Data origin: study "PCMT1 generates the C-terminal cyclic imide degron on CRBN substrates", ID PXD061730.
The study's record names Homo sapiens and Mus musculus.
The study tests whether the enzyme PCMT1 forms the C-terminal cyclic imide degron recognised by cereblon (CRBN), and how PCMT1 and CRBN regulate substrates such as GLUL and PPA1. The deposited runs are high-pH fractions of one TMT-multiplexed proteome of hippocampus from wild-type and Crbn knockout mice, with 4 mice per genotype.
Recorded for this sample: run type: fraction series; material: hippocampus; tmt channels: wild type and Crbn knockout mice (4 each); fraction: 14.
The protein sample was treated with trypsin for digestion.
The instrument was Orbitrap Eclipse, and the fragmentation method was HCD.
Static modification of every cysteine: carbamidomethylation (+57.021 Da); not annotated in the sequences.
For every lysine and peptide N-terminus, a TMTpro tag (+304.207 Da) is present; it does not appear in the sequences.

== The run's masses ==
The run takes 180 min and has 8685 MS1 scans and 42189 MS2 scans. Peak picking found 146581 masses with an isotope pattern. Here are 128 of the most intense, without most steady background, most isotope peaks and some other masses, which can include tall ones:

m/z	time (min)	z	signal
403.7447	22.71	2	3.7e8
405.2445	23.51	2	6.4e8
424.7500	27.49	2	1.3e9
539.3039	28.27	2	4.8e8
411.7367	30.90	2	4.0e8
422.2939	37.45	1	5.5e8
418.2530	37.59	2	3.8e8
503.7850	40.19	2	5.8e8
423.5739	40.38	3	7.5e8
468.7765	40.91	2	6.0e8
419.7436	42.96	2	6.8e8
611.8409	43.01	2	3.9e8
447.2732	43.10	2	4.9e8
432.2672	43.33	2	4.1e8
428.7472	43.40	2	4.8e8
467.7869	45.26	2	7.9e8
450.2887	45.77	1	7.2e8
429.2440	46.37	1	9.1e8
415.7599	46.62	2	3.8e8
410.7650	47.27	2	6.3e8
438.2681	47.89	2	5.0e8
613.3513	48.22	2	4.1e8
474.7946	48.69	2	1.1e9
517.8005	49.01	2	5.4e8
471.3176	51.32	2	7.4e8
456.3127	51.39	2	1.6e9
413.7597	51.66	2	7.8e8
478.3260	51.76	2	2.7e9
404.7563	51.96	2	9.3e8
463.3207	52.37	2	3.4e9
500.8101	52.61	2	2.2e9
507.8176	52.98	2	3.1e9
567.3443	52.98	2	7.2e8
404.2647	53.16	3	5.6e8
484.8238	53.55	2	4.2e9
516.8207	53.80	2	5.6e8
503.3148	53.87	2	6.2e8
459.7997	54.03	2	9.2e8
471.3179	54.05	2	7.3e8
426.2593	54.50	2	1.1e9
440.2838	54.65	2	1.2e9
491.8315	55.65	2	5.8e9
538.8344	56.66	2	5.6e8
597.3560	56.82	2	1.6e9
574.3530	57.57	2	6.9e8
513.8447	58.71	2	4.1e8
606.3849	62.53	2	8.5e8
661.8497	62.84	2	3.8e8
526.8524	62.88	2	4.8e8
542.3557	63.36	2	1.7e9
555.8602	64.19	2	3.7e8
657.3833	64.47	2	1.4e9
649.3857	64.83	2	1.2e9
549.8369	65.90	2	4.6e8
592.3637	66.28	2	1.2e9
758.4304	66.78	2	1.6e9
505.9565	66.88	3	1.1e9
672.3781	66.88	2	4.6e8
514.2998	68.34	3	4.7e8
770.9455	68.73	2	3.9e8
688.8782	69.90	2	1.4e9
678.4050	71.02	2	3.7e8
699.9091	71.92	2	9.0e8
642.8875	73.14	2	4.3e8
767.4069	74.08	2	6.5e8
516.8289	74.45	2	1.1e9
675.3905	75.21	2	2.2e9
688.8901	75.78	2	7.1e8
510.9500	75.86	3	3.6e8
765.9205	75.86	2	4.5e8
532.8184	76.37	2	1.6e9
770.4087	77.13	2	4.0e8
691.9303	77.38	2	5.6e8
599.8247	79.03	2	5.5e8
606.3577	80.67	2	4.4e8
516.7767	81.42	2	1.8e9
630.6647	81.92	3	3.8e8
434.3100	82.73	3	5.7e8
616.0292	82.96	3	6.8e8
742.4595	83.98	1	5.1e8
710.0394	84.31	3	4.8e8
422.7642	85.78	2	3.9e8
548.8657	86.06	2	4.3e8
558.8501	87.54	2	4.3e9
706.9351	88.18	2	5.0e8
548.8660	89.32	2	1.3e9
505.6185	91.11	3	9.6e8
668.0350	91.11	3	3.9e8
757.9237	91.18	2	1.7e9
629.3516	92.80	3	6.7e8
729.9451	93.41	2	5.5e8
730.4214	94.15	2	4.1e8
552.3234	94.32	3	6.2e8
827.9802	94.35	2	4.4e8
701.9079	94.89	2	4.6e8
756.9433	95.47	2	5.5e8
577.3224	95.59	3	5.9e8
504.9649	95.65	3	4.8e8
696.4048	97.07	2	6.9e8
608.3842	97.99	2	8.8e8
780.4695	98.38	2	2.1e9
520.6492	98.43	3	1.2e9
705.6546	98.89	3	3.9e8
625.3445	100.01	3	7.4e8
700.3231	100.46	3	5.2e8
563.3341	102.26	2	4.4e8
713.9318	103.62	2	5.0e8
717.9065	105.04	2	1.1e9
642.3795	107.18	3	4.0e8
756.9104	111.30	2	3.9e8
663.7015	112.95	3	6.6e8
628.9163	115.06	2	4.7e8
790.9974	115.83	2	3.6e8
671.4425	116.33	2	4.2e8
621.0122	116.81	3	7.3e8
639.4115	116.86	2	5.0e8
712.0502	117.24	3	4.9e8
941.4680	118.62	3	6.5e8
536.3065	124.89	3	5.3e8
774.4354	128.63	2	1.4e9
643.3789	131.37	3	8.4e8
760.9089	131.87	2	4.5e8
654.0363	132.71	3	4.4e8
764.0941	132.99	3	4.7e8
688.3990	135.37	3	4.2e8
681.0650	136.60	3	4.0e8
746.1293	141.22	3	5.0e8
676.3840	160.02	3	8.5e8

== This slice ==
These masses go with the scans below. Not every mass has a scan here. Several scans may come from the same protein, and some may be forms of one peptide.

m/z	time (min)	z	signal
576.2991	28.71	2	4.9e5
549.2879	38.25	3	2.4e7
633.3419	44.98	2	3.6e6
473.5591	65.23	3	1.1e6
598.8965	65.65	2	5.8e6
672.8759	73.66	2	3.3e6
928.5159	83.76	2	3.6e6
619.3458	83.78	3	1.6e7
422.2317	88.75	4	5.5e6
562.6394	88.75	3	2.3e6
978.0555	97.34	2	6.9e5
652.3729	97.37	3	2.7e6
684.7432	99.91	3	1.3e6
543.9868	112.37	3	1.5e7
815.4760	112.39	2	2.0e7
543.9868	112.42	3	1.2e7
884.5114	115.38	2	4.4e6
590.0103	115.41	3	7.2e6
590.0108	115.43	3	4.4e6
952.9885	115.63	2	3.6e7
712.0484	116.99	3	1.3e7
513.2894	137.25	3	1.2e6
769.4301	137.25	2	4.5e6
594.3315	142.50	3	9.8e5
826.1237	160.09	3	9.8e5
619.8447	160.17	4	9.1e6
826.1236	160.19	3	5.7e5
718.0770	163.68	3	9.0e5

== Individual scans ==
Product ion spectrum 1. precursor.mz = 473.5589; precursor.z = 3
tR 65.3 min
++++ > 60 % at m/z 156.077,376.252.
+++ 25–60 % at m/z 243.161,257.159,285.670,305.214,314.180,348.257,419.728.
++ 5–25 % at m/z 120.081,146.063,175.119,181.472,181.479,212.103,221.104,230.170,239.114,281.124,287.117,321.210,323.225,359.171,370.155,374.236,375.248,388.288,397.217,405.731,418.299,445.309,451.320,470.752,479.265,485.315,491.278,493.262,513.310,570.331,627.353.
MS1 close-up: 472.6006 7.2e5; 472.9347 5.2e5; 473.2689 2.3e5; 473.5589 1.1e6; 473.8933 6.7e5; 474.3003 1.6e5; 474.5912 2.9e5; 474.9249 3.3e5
Sequence: AHGGPNFM[+15.9949]MH [0.90]; or AHGGPNFMM[+15.9949]H [0.05]
The fragments leave the site open.
From: CCR4-NOT transcription complex subunit 1 (Cnot1, Q6ZQ08)
Ions assigned, taking the likeliest candidate: 120.081 [imm. F]; 156.077 [y1]; 212.103 [int PN]; 257.159 [b2^2+]; 285.670 [b3^2+]; 287.117 [y2]; 305.214 [cleaved tag]; 314.180 [b4^2+]; 348.257 [a1]; 359.171 [int PNF]; 370.155 [y3-CH4SO]; 376.252 [b1]; 419.728 [b6^2+]; 485.315 [a2]; 493.262 [b7^2+]; 513.310 [b2]; 570.331 [b3]; 627.353 [b4]

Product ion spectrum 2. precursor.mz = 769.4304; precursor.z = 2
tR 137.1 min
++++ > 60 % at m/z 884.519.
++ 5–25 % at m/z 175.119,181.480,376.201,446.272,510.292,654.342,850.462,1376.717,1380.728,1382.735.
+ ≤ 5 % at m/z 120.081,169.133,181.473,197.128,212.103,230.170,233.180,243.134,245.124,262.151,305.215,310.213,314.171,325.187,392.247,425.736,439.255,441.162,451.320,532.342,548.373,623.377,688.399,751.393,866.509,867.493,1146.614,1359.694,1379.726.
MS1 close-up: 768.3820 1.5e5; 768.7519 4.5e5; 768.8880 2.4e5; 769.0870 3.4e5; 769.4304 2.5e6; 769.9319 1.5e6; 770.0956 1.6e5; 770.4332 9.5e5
Sequence: SFDPVLEALSR [0.99]
From: Coiled-coil and C2 domain-containing protein 1A (Cc2d1a, Q8K1A6)
Ions assigned: 120.081 [imm. F]; 169.133 [int PV-CO]; 175.119 [y1]; 197.128 [int PV]; 243.134 [int LE]; 245.124 [y2-NH3]; 262.151 [y2]; 305.215 [cleaved tag]; 310.213 [int PVL]; 314.171 [int LEA]; 392.247 [b1]; 439.255 [int PVLE]; 446.272 [y4]; 510.292 [int PVLEA]; 623.377 [int PVLEAL]; 654.342 [b3]; 688.399 [y6]; 751.393 [b4]; 850.462 [b5]; 866.509 [y8-H2O]; 867.493 [y8-NH3]; 884.519 [y8]; 1146.614 [y10]

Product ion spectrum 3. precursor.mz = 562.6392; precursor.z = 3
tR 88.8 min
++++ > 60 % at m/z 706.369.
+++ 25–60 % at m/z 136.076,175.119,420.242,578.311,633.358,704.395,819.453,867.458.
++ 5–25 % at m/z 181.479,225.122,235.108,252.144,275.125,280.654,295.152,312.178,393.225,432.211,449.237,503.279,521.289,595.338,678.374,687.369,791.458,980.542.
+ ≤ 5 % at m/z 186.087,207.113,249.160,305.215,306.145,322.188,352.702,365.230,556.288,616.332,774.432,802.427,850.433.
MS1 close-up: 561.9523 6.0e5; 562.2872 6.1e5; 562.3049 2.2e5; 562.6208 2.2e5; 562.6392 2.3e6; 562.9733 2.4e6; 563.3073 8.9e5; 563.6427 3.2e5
Sequence: DTGQLYAALHHR [0.99]
From: Ran-binding protein 3 (Ranbp3, Q9CT10)
Ions assigned: 136.076 [imm. Y]; 175.119 [y1]; 186.087 [int GQ]; 207.113 [int YA-CO]; 225.122 [y3^2+]; 235.108 [int YA]; 275.125 [int HH]; 295.152 [y2-NH3]; 305.215 [cleaved tag]; 306.145 [int YAA]; 312.178 [y2]; 322.188 [int ALH]; 352.702 [y6^2+]; 393.225 [int AALH]; 420.242 [b1]; 432.211 [y3-NH3]; 449.237 [y3]; 503.279 [b2-H2O]; 521.289 [b2]; 578.311 [b3]; 616.332 [y5-NH3]; 633.358 [y5]; 678.374 [a4]; 687.369 [y6-NH3]; 704.395 [y6]; 706.369 [b4]; 791.458 [a5]; 802.427 [b5-NH3]; 819.453 [b5]; 850.433 [y7-NH3]; 867.458 [y7]; 980.542 [y8]

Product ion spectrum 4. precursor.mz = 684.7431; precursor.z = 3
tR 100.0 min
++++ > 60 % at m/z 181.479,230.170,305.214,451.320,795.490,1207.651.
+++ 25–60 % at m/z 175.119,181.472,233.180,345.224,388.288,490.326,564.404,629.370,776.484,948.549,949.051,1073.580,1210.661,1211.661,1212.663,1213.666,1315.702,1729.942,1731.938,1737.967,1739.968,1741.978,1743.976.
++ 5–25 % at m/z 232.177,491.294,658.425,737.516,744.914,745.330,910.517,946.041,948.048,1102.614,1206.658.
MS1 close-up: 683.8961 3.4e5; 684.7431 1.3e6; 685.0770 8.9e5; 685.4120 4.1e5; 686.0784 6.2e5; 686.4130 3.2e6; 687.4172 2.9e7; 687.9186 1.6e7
Sequence: KLEYDSGSLK [0.99]
From: Neuron navigator 1 (Nav1, Q8CH77)
Ions assigned: 305.214 [cleaved tag]; 451.320 [y1]; 490.326 [b3^2+]; 564.404 [y2]; 629.370 [b5^2+]; 737.516 [b1]; 744.914 [b8^2+]; 795.490 [y5]; 910.517 [y6]; 1073.580 [y7]; 1315.702 [y9]

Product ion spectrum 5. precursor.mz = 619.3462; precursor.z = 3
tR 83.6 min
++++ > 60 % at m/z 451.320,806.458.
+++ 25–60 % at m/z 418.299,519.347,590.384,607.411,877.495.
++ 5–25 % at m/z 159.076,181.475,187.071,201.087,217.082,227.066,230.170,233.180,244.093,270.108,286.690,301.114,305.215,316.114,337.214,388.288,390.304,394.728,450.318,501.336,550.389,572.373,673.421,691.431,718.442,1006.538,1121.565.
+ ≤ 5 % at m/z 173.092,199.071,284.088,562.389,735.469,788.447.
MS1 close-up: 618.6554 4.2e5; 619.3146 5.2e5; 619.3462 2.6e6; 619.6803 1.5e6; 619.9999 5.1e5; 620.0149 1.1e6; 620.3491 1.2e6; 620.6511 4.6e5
Sequence: ITATDAEDQGVK [0.99]
From: Ran-binding protein 3 (Ranbp3, Q9CT10)
Ions assigned: 159.076 [int DA-CO]; 173.092 [int TA]; 187.071 [int DA]; 199.071 [int TD-H2O]; 201.087 [int AE]; 217.082 [int TD]; 244.093 [int DQ]; 301.114 [int DQG]; 305.215 [cleaved tag]; 316.114 [int DAE]; 390.304 [a1]; 418.299 [b1]; 451.320 [y1]; 501.336 [b2-H2O]; 519.347 [b2]; 550.389 [y2]; 562.389 [a3]; 572.373 [b3-H2O]; 590.384 [b3]; 607.411 [y3]; 673.421 [b4-H2O]; 691.431 [b4]; 718.442 [y4-NH3]; 735.469 [y4]; 788.447 [b5-H2O]; 806.458 [b5]; 877.495 [b6]; 1006.538 [b7]; 1121.565 [b8]

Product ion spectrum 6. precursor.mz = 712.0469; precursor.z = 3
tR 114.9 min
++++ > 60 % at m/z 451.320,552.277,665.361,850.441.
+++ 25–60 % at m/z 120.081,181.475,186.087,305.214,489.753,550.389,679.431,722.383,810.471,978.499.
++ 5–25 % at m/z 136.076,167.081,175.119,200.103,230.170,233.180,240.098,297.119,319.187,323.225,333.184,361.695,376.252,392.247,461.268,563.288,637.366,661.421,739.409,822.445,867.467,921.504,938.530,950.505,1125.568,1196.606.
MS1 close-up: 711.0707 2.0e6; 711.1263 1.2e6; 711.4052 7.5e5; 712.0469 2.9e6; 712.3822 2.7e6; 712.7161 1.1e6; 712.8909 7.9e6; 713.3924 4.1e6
Sequence: SCIGQQFAQMEVK [0.99]
From: Cholesterol 24-hydroxylase (Cyp46a1, Q9WVK8)
Ions assigned: 120.081 [imm. F]; 186.087 [int GQ]; 200.103 [int AQ]; 305.214 [cleaved tag]; 392.247 [b1]; 451.320 [y1]; 550.389 [y2]; 552.277 [b2]; 637.366 [a3]; 661.421 [y3-H2O]; 665.361 [b3]; 679.431 [y3]; 722.383 [b4]; 810.471 [y4]; 822.445 [a5]; 850.441 [b5]; 921.504 [y5-NH3]; 938.530 [y5]; 950.505 [a6]; 978.499 [b6]; 1125.568 [b7]; 1196.606 [b8]

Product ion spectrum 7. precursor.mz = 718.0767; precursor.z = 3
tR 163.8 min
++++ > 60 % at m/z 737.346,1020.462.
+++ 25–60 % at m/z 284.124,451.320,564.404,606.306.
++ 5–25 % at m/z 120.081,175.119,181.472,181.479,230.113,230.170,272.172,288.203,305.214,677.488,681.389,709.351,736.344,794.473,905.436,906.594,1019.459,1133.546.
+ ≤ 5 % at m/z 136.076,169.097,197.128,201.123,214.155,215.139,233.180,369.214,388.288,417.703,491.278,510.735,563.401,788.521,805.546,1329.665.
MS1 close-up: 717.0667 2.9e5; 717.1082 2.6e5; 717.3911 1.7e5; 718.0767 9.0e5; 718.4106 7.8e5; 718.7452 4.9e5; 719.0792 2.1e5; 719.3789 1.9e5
Sequence: GEDMPADILTQILK [0.99]
From: Cholesterol 24-hydroxylase (Cyp46a1, Q9WVK8)
Ions assigned: 169.097 [int PA]; 197.128 [int LT-H2O]; 215.139 [int LT]; 230.113 [int TQ]; 284.124 [int PAD]; 305.214 [cleaved tag]; 451.320 [y1]; 491.278 [b2]; 564.404 [y2]; 606.306 [b3]; 677.488 [y3]; 709.351 [a4]; 737.346 [b4]; 788.521 [y4-NH3]; 805.546 [y4]; 905.436 [b6]; 906.594 [y5]; 1020.462 [b7]; 1133.546 [b8]; 1329.665 [b10-H2O]

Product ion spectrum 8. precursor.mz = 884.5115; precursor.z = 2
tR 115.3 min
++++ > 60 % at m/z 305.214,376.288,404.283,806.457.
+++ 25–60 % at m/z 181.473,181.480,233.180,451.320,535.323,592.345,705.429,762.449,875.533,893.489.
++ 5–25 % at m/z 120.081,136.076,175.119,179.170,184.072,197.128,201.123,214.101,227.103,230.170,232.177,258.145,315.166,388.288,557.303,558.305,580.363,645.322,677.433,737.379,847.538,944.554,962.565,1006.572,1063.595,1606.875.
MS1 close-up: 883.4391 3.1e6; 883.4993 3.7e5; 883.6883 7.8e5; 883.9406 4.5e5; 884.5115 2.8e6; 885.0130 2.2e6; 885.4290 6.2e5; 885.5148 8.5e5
Sequence: VMGLGLSPEEK [0.99]
From: Apoptosis-inducing factor 1, mitochondrial (Aifm1, Q9Z0X1)
Ions assigned: 201.123 [int LS]; 227.103 [int PE]; 258.145 [int GLS]; 305.214 [cleaved tag]; 376.288 [a1]; 404.283 [b1]; 451.320 [y1]; 535.323 [b2]; 580.363 [y2]; 592.345 [b3]; 677.433 [a4]; 705.429 [b4]; 762.449 [b5]; 806.457 [y4]; 847.538 [a6]; 875.533 [b6]; 893.489 [y5]; 944.554 [b7-H2O]; 962.565 [b7]; 1006.572 [y6]; 1063.595 [y7]

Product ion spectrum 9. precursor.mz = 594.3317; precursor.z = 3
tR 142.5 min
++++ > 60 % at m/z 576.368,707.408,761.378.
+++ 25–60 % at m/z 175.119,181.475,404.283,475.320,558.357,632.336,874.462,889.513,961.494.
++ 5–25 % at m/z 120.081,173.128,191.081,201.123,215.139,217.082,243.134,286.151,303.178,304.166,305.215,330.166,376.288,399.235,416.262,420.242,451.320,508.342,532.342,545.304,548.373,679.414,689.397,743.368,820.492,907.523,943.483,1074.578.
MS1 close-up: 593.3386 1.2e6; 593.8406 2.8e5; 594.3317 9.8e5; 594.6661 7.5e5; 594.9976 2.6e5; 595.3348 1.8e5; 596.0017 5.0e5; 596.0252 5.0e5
Sequence: VATMLSLESELQR [0.99]
From: Kinesin heavy chain isoform 5A (Kif5a, P33175)
Ions assigned: 173.128 [int LS-CO]; 175.119 [y1]; 201.123 [int LS]; 215.139 [int LE-CO]; 217.082 [int ES]; 243.134 [int LE]; 286.151 [y2-NH3]; 303.178 [y2]; 305.215 [cleaved tag]; 330.166 [int SLE]; 376.288 [a1]; 399.235 [y3-NH3]; 404.283 [b1]; 416.262 [y3]; 475.320 [b2]; 545.304 [y4]; 548.373 [a3]; 558.357 [b3-H2O]; 576.368 [b3]; 632.336 [y5]; 679.414 [a4]; 689.397 [b4-H2O]; 707.408 [b4]; 743.368 [y6-H2O]; 761.378 [y6]; 820.492 [b5]; 874.462 [y7]; 889.513 [b6-H2O]; 907.523 [b6]; 943.483 [y8-H2O]; 961.494 [y8]; 1074.578 [y9]

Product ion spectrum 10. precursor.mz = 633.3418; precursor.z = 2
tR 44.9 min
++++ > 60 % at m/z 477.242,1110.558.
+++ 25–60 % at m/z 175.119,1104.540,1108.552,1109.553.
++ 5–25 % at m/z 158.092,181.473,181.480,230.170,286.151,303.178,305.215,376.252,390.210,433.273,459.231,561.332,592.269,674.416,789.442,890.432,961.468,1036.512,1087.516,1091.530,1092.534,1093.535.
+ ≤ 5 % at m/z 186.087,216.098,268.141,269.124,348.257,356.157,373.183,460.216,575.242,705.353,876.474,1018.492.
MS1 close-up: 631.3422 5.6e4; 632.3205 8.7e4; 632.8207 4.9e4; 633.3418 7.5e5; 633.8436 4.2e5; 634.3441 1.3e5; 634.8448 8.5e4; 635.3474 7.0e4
Sequence: AGQLDSSQR [0.99]
From: Neuron navigator 1 (Nav1, Q8CH77)
Ions assigned: 158.092 [y1-NH3]; 175.119 [y1]; 186.087 [int GQ]; 216.098 [int SQ]; 286.151 [y2-NH3]; 303.178 [y2]; 305.215 [cleaved tag]; 348.257 [a1]; 373.183 [y3-NH3]; 376.252 [b1]; 390.210 [y3]; 433.273 [b2]; 459.231 [y4-H2O]; 460.216 [y4-NH3]; 477.242 [y4]; 561.332 [b3]; 575.242 [y5-NH3]; 592.269 [y5]; 674.416 [b4]; 705.353 [y6]; 789.442 [b5]; 876.474 [b6]; 890.432 [y8]

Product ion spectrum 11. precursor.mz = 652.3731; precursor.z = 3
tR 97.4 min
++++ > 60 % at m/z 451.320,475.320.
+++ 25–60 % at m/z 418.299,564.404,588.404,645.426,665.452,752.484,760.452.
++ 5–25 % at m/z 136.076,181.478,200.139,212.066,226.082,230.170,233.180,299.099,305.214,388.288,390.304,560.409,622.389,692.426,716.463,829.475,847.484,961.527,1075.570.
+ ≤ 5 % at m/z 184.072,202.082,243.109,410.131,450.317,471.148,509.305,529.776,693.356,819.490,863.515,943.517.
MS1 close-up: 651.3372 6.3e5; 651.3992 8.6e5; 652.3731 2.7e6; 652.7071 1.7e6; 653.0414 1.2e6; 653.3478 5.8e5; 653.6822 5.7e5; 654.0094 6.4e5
Sequence: LGLGDSNNQSTLK [0.99]
From: Probable E3 ubiquitin-protein ligase HERC1 (HERC1, Q15751, Homo sapiens)
Ions assigned: 184.072 [int SN-H2O]; 202.082 [int SN]; 243.109 [int NQ]; 305.214 [cleaved tag]; 390.304 [a1]; 418.299 [b1]; 451.320 [y1]; 475.320 [b2]; 560.409 [a3]; 564.404 [y2]; 588.404 [b3]; 645.426 [b4]; 665.452 [y3]; 752.484 [y4]; 760.452 [b5]; 819.490 [a6]; 829.475 [b6-H2O]; 847.484 [b6]; 863.515 [y5-NH3]; 943.517 [b7-H2O]; 961.527 [b7]; 1075.570 [b8]

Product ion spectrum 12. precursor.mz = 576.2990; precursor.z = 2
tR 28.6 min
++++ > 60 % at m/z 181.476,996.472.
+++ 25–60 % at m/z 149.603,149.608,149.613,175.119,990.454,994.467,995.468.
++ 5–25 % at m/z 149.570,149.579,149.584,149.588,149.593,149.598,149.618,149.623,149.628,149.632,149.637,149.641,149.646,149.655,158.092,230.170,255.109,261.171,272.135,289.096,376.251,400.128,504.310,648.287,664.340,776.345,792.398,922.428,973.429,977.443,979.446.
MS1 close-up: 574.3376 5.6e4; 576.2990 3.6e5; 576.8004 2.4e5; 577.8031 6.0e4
Sequence: AQCQANR [0.90]
From: CUB and sushi domain-containing protein 3 (Csmd3, Q80T79)
Ions assigned: 158.092 [y1-NH3]; 175.119 [y1]; 272.135 [y2-NH3]; 376.251 [b1]; 504.310 [b2]; 648.287 [y5]; 664.340 [b3]; 776.345 [y6]; 792.398 [b4]

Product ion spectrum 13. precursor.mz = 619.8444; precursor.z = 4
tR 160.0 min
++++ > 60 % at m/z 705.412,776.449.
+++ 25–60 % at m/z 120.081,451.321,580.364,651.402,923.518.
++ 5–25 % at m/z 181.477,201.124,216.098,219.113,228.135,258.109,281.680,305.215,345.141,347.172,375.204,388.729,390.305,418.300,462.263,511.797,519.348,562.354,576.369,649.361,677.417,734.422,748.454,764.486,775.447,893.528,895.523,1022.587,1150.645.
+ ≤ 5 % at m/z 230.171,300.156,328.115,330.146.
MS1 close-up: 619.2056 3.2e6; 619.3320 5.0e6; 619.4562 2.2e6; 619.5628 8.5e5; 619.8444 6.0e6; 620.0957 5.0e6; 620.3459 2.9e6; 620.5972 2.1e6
Sequence: ITGEAFVQFASQELAEK [0.99]
From: Heterogeneous nuclear ribonucleoprotein F (Hnrnpf, Q9Z2X1)
Ions assigned: 120.081 [imm. F]; 216.098 [int SQ]; 219.113 [int AF]; 228.135 [int VQ]; 258.109 [int QE]; 281.680 [y2-H2O^2+]; 305.215 [cleaved tag]; 345.141 [int SQE]; 347.172 [int QFA]; 375.204 [int FVQ]; 390.305 [a1]; 418.300 [b1]; 451.321 [y1]; 519.348 [b2]; 562.354 [y2-H2O]; 576.369 [b3]; 580.364 [y2]; 651.402 [y3]; 677.417 [a4]; 705.412 [b4]; 748.454 [a5]; 764.486 [y4]; 776.449 [b5]; 893.528 [y5]; 895.523 [a6]; 923.518 [b6]; 1022.587 [b7]; 1150.645 [b8]

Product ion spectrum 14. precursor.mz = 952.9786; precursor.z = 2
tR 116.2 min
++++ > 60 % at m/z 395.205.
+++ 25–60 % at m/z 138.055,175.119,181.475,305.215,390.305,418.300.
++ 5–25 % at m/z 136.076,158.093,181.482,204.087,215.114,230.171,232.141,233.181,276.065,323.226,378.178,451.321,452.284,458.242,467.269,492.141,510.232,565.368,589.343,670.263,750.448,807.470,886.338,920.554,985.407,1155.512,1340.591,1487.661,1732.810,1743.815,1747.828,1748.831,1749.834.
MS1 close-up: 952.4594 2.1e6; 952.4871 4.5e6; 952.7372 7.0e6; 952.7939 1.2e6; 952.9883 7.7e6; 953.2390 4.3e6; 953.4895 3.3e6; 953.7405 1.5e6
Sequence: LFGQGLVSECDYGR [0.99]
From: Cholesterol 24-hydroxylase (Cyp46a1, Q9WVK8)
Ions assigned: 136.076 [imm. Y]; 158.093 [y1-NH3]; 175.119 [y1]; 215.114 [y2-NH3]; 232.141 [y2]; 276.065 [int CD]; 305.215 [cleaved tag]; 378.178 [y3-NH3]; 390.305 [a1]; 395.205 [y3]; 418.300 [b1]; 492.141 [int SECD]; 510.232 [y4]; 565.368 [b2]; 670.263 [y5]; 750.448 [b4]; 807.470 [b5]; 886.338 [y7]; 920.554 [b6]; 985.407 [y8]; 1155.512 [y10]; 1340.591 [y12]; 1487.661 [y13]

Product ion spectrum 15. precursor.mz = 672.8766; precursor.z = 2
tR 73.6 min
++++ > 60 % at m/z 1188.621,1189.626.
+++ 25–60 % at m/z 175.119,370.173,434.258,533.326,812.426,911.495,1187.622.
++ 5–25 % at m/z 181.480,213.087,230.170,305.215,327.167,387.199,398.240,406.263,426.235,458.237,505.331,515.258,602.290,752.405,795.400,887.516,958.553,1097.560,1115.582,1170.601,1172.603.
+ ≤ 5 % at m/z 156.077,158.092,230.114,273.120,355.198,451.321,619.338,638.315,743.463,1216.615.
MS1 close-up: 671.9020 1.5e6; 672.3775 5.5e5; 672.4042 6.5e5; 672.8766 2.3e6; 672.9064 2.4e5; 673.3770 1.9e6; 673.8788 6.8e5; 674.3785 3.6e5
Sequence: EVPLSGAPDR [0.99]
From: LIM domain only 7 (Lmo7, E9PYF4)
Ions assigned: 158.092 [y1-NH3]; 175.119 [y1]; 213.087 [int PD]; 273.120 [y2-NH3]; 305.215 [cleaved tag]; 355.198 [int PLSG]; 370.173 [y3-NH3]; 387.199 [y3]; 406.263 [a1]; 426.235 [int PLSGA]; 434.258 [b1]; 458.237 [y4]; 505.331 [a2]; 515.258 [y5]; 533.326 [b2]; 602.290 [y6]; 743.463 [b4]; 795.400 [y8-NH3]; 812.426 [y8]; 887.516 [b6]; 911.495 [y9]; 958.553 [b7]

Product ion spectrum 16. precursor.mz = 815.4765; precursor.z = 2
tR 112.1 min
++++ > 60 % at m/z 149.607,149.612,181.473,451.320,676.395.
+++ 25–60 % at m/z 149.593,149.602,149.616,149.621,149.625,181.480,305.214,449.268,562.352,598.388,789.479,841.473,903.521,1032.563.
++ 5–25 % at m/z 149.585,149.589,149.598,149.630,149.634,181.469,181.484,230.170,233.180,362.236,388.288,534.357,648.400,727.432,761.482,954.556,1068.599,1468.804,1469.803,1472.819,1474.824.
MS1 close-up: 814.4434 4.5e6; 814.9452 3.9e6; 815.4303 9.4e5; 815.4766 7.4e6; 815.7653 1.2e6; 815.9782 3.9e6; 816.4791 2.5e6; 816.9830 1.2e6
Sequence: GSLNINEFK [0.99]
From: Protein S100-A13 (S100a13, P97352)
Ions assigned: 305.214 [cleaved tag]; 362.236 [b1]; 449.268 [b2]; 451.320 [y1]; 534.357 [a3]; 562.352 [b3]; 598.388 [y2]; 648.400 [a4]; 676.395 [b4]; 727.432 [y3]; 761.482 [a5]; 789.479 [b5]; 841.473 [y4]; 903.521 [b6]; 954.556 [y5]; 1032.563 [b7]; 1068.599 [y6]

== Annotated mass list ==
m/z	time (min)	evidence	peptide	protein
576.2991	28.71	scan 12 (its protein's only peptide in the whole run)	AQCQANR	Csmd3 (rests on one peptide)
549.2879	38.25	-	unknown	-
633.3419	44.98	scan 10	AGQLDSSQR	Nav1
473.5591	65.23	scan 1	AHGGPNFM[+15.9949]MH (site uncertain)	Cnot1
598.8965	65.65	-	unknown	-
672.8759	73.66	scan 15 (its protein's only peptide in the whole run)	EVPLSGAPDR	Lmo7 (rests on one peptide)
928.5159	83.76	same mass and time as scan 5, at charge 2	ITATDAEDQGVK	Ranbp3
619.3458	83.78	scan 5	ITATDAEDQGVK	Ranbp3
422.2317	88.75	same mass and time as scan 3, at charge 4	DTGQLYAALHHR	Ranbp3
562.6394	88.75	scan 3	DTGQLYAALHHR	Ranbp3
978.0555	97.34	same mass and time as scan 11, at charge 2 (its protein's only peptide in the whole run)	LGLGDSNNQSTLK	HERC1 (rests on one peptide)
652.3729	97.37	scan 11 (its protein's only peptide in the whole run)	LGLGDSNNQSTLK	HERC1 (rests on one peptide)
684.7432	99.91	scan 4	KLEYDSGSLK	Nav1
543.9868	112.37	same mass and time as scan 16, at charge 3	GSLNINEFK	S100a13
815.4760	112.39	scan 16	GSLNINEFK	S100a13
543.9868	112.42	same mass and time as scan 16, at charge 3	GSLNINEFK	S100a13
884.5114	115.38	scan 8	VMGLGLSPEEK	Aifm1
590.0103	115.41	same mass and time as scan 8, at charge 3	VMGLGLSPEEK	Aifm1
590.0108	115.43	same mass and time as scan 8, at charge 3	VMGLGLSPEEK	Aifm1
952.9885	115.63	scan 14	LFGQGLVSECDYGR	Cyp46a1
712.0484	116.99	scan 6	SCIGQQFAQMEVK	Cyp46a1
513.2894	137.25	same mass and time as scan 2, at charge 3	SFDPVLEALSR	Cc2d1a
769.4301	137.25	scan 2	SFDPVLEALSR	Cc2d1a
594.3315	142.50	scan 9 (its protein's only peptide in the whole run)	VATMLSLESELQR	Kif5a (rests on one peptide)
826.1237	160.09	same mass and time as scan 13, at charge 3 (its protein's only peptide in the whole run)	ITGEAFVQFASQELAEK	Hnrnpf (rests on one peptide)
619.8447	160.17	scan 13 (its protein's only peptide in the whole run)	ITGEAFVQFASQELAEK	Hnrnpf (rests on one peptide)
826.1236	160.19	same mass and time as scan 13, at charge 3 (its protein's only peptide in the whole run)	ITGEAFVQFASQELAEK	Hnrnpf (rests on one peptide)
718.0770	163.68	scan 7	GEDMPADILTQILK	Cyp46a1

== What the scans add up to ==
- Scans 3 and 5: 2 peptides of Ran-binding protein 3 (Ranbp3, Q9CT10). These scans cover residues 399-410 and 420-431 of its 491 residues.
- Scans 4 and 10: 2 peptides of Neuron navigator 1 (Nav1, Q8CH77). These scans cover residues 486-495 and 928-936 of its 1875 residues.
- Scans 6, 7 and 14: 3 peptides of Cholesterol 24-hydroxylase (Cyp46a1, Q9WVK8). These scans cover residues 120-133, 268-281 and 436-448 of its 500 residues.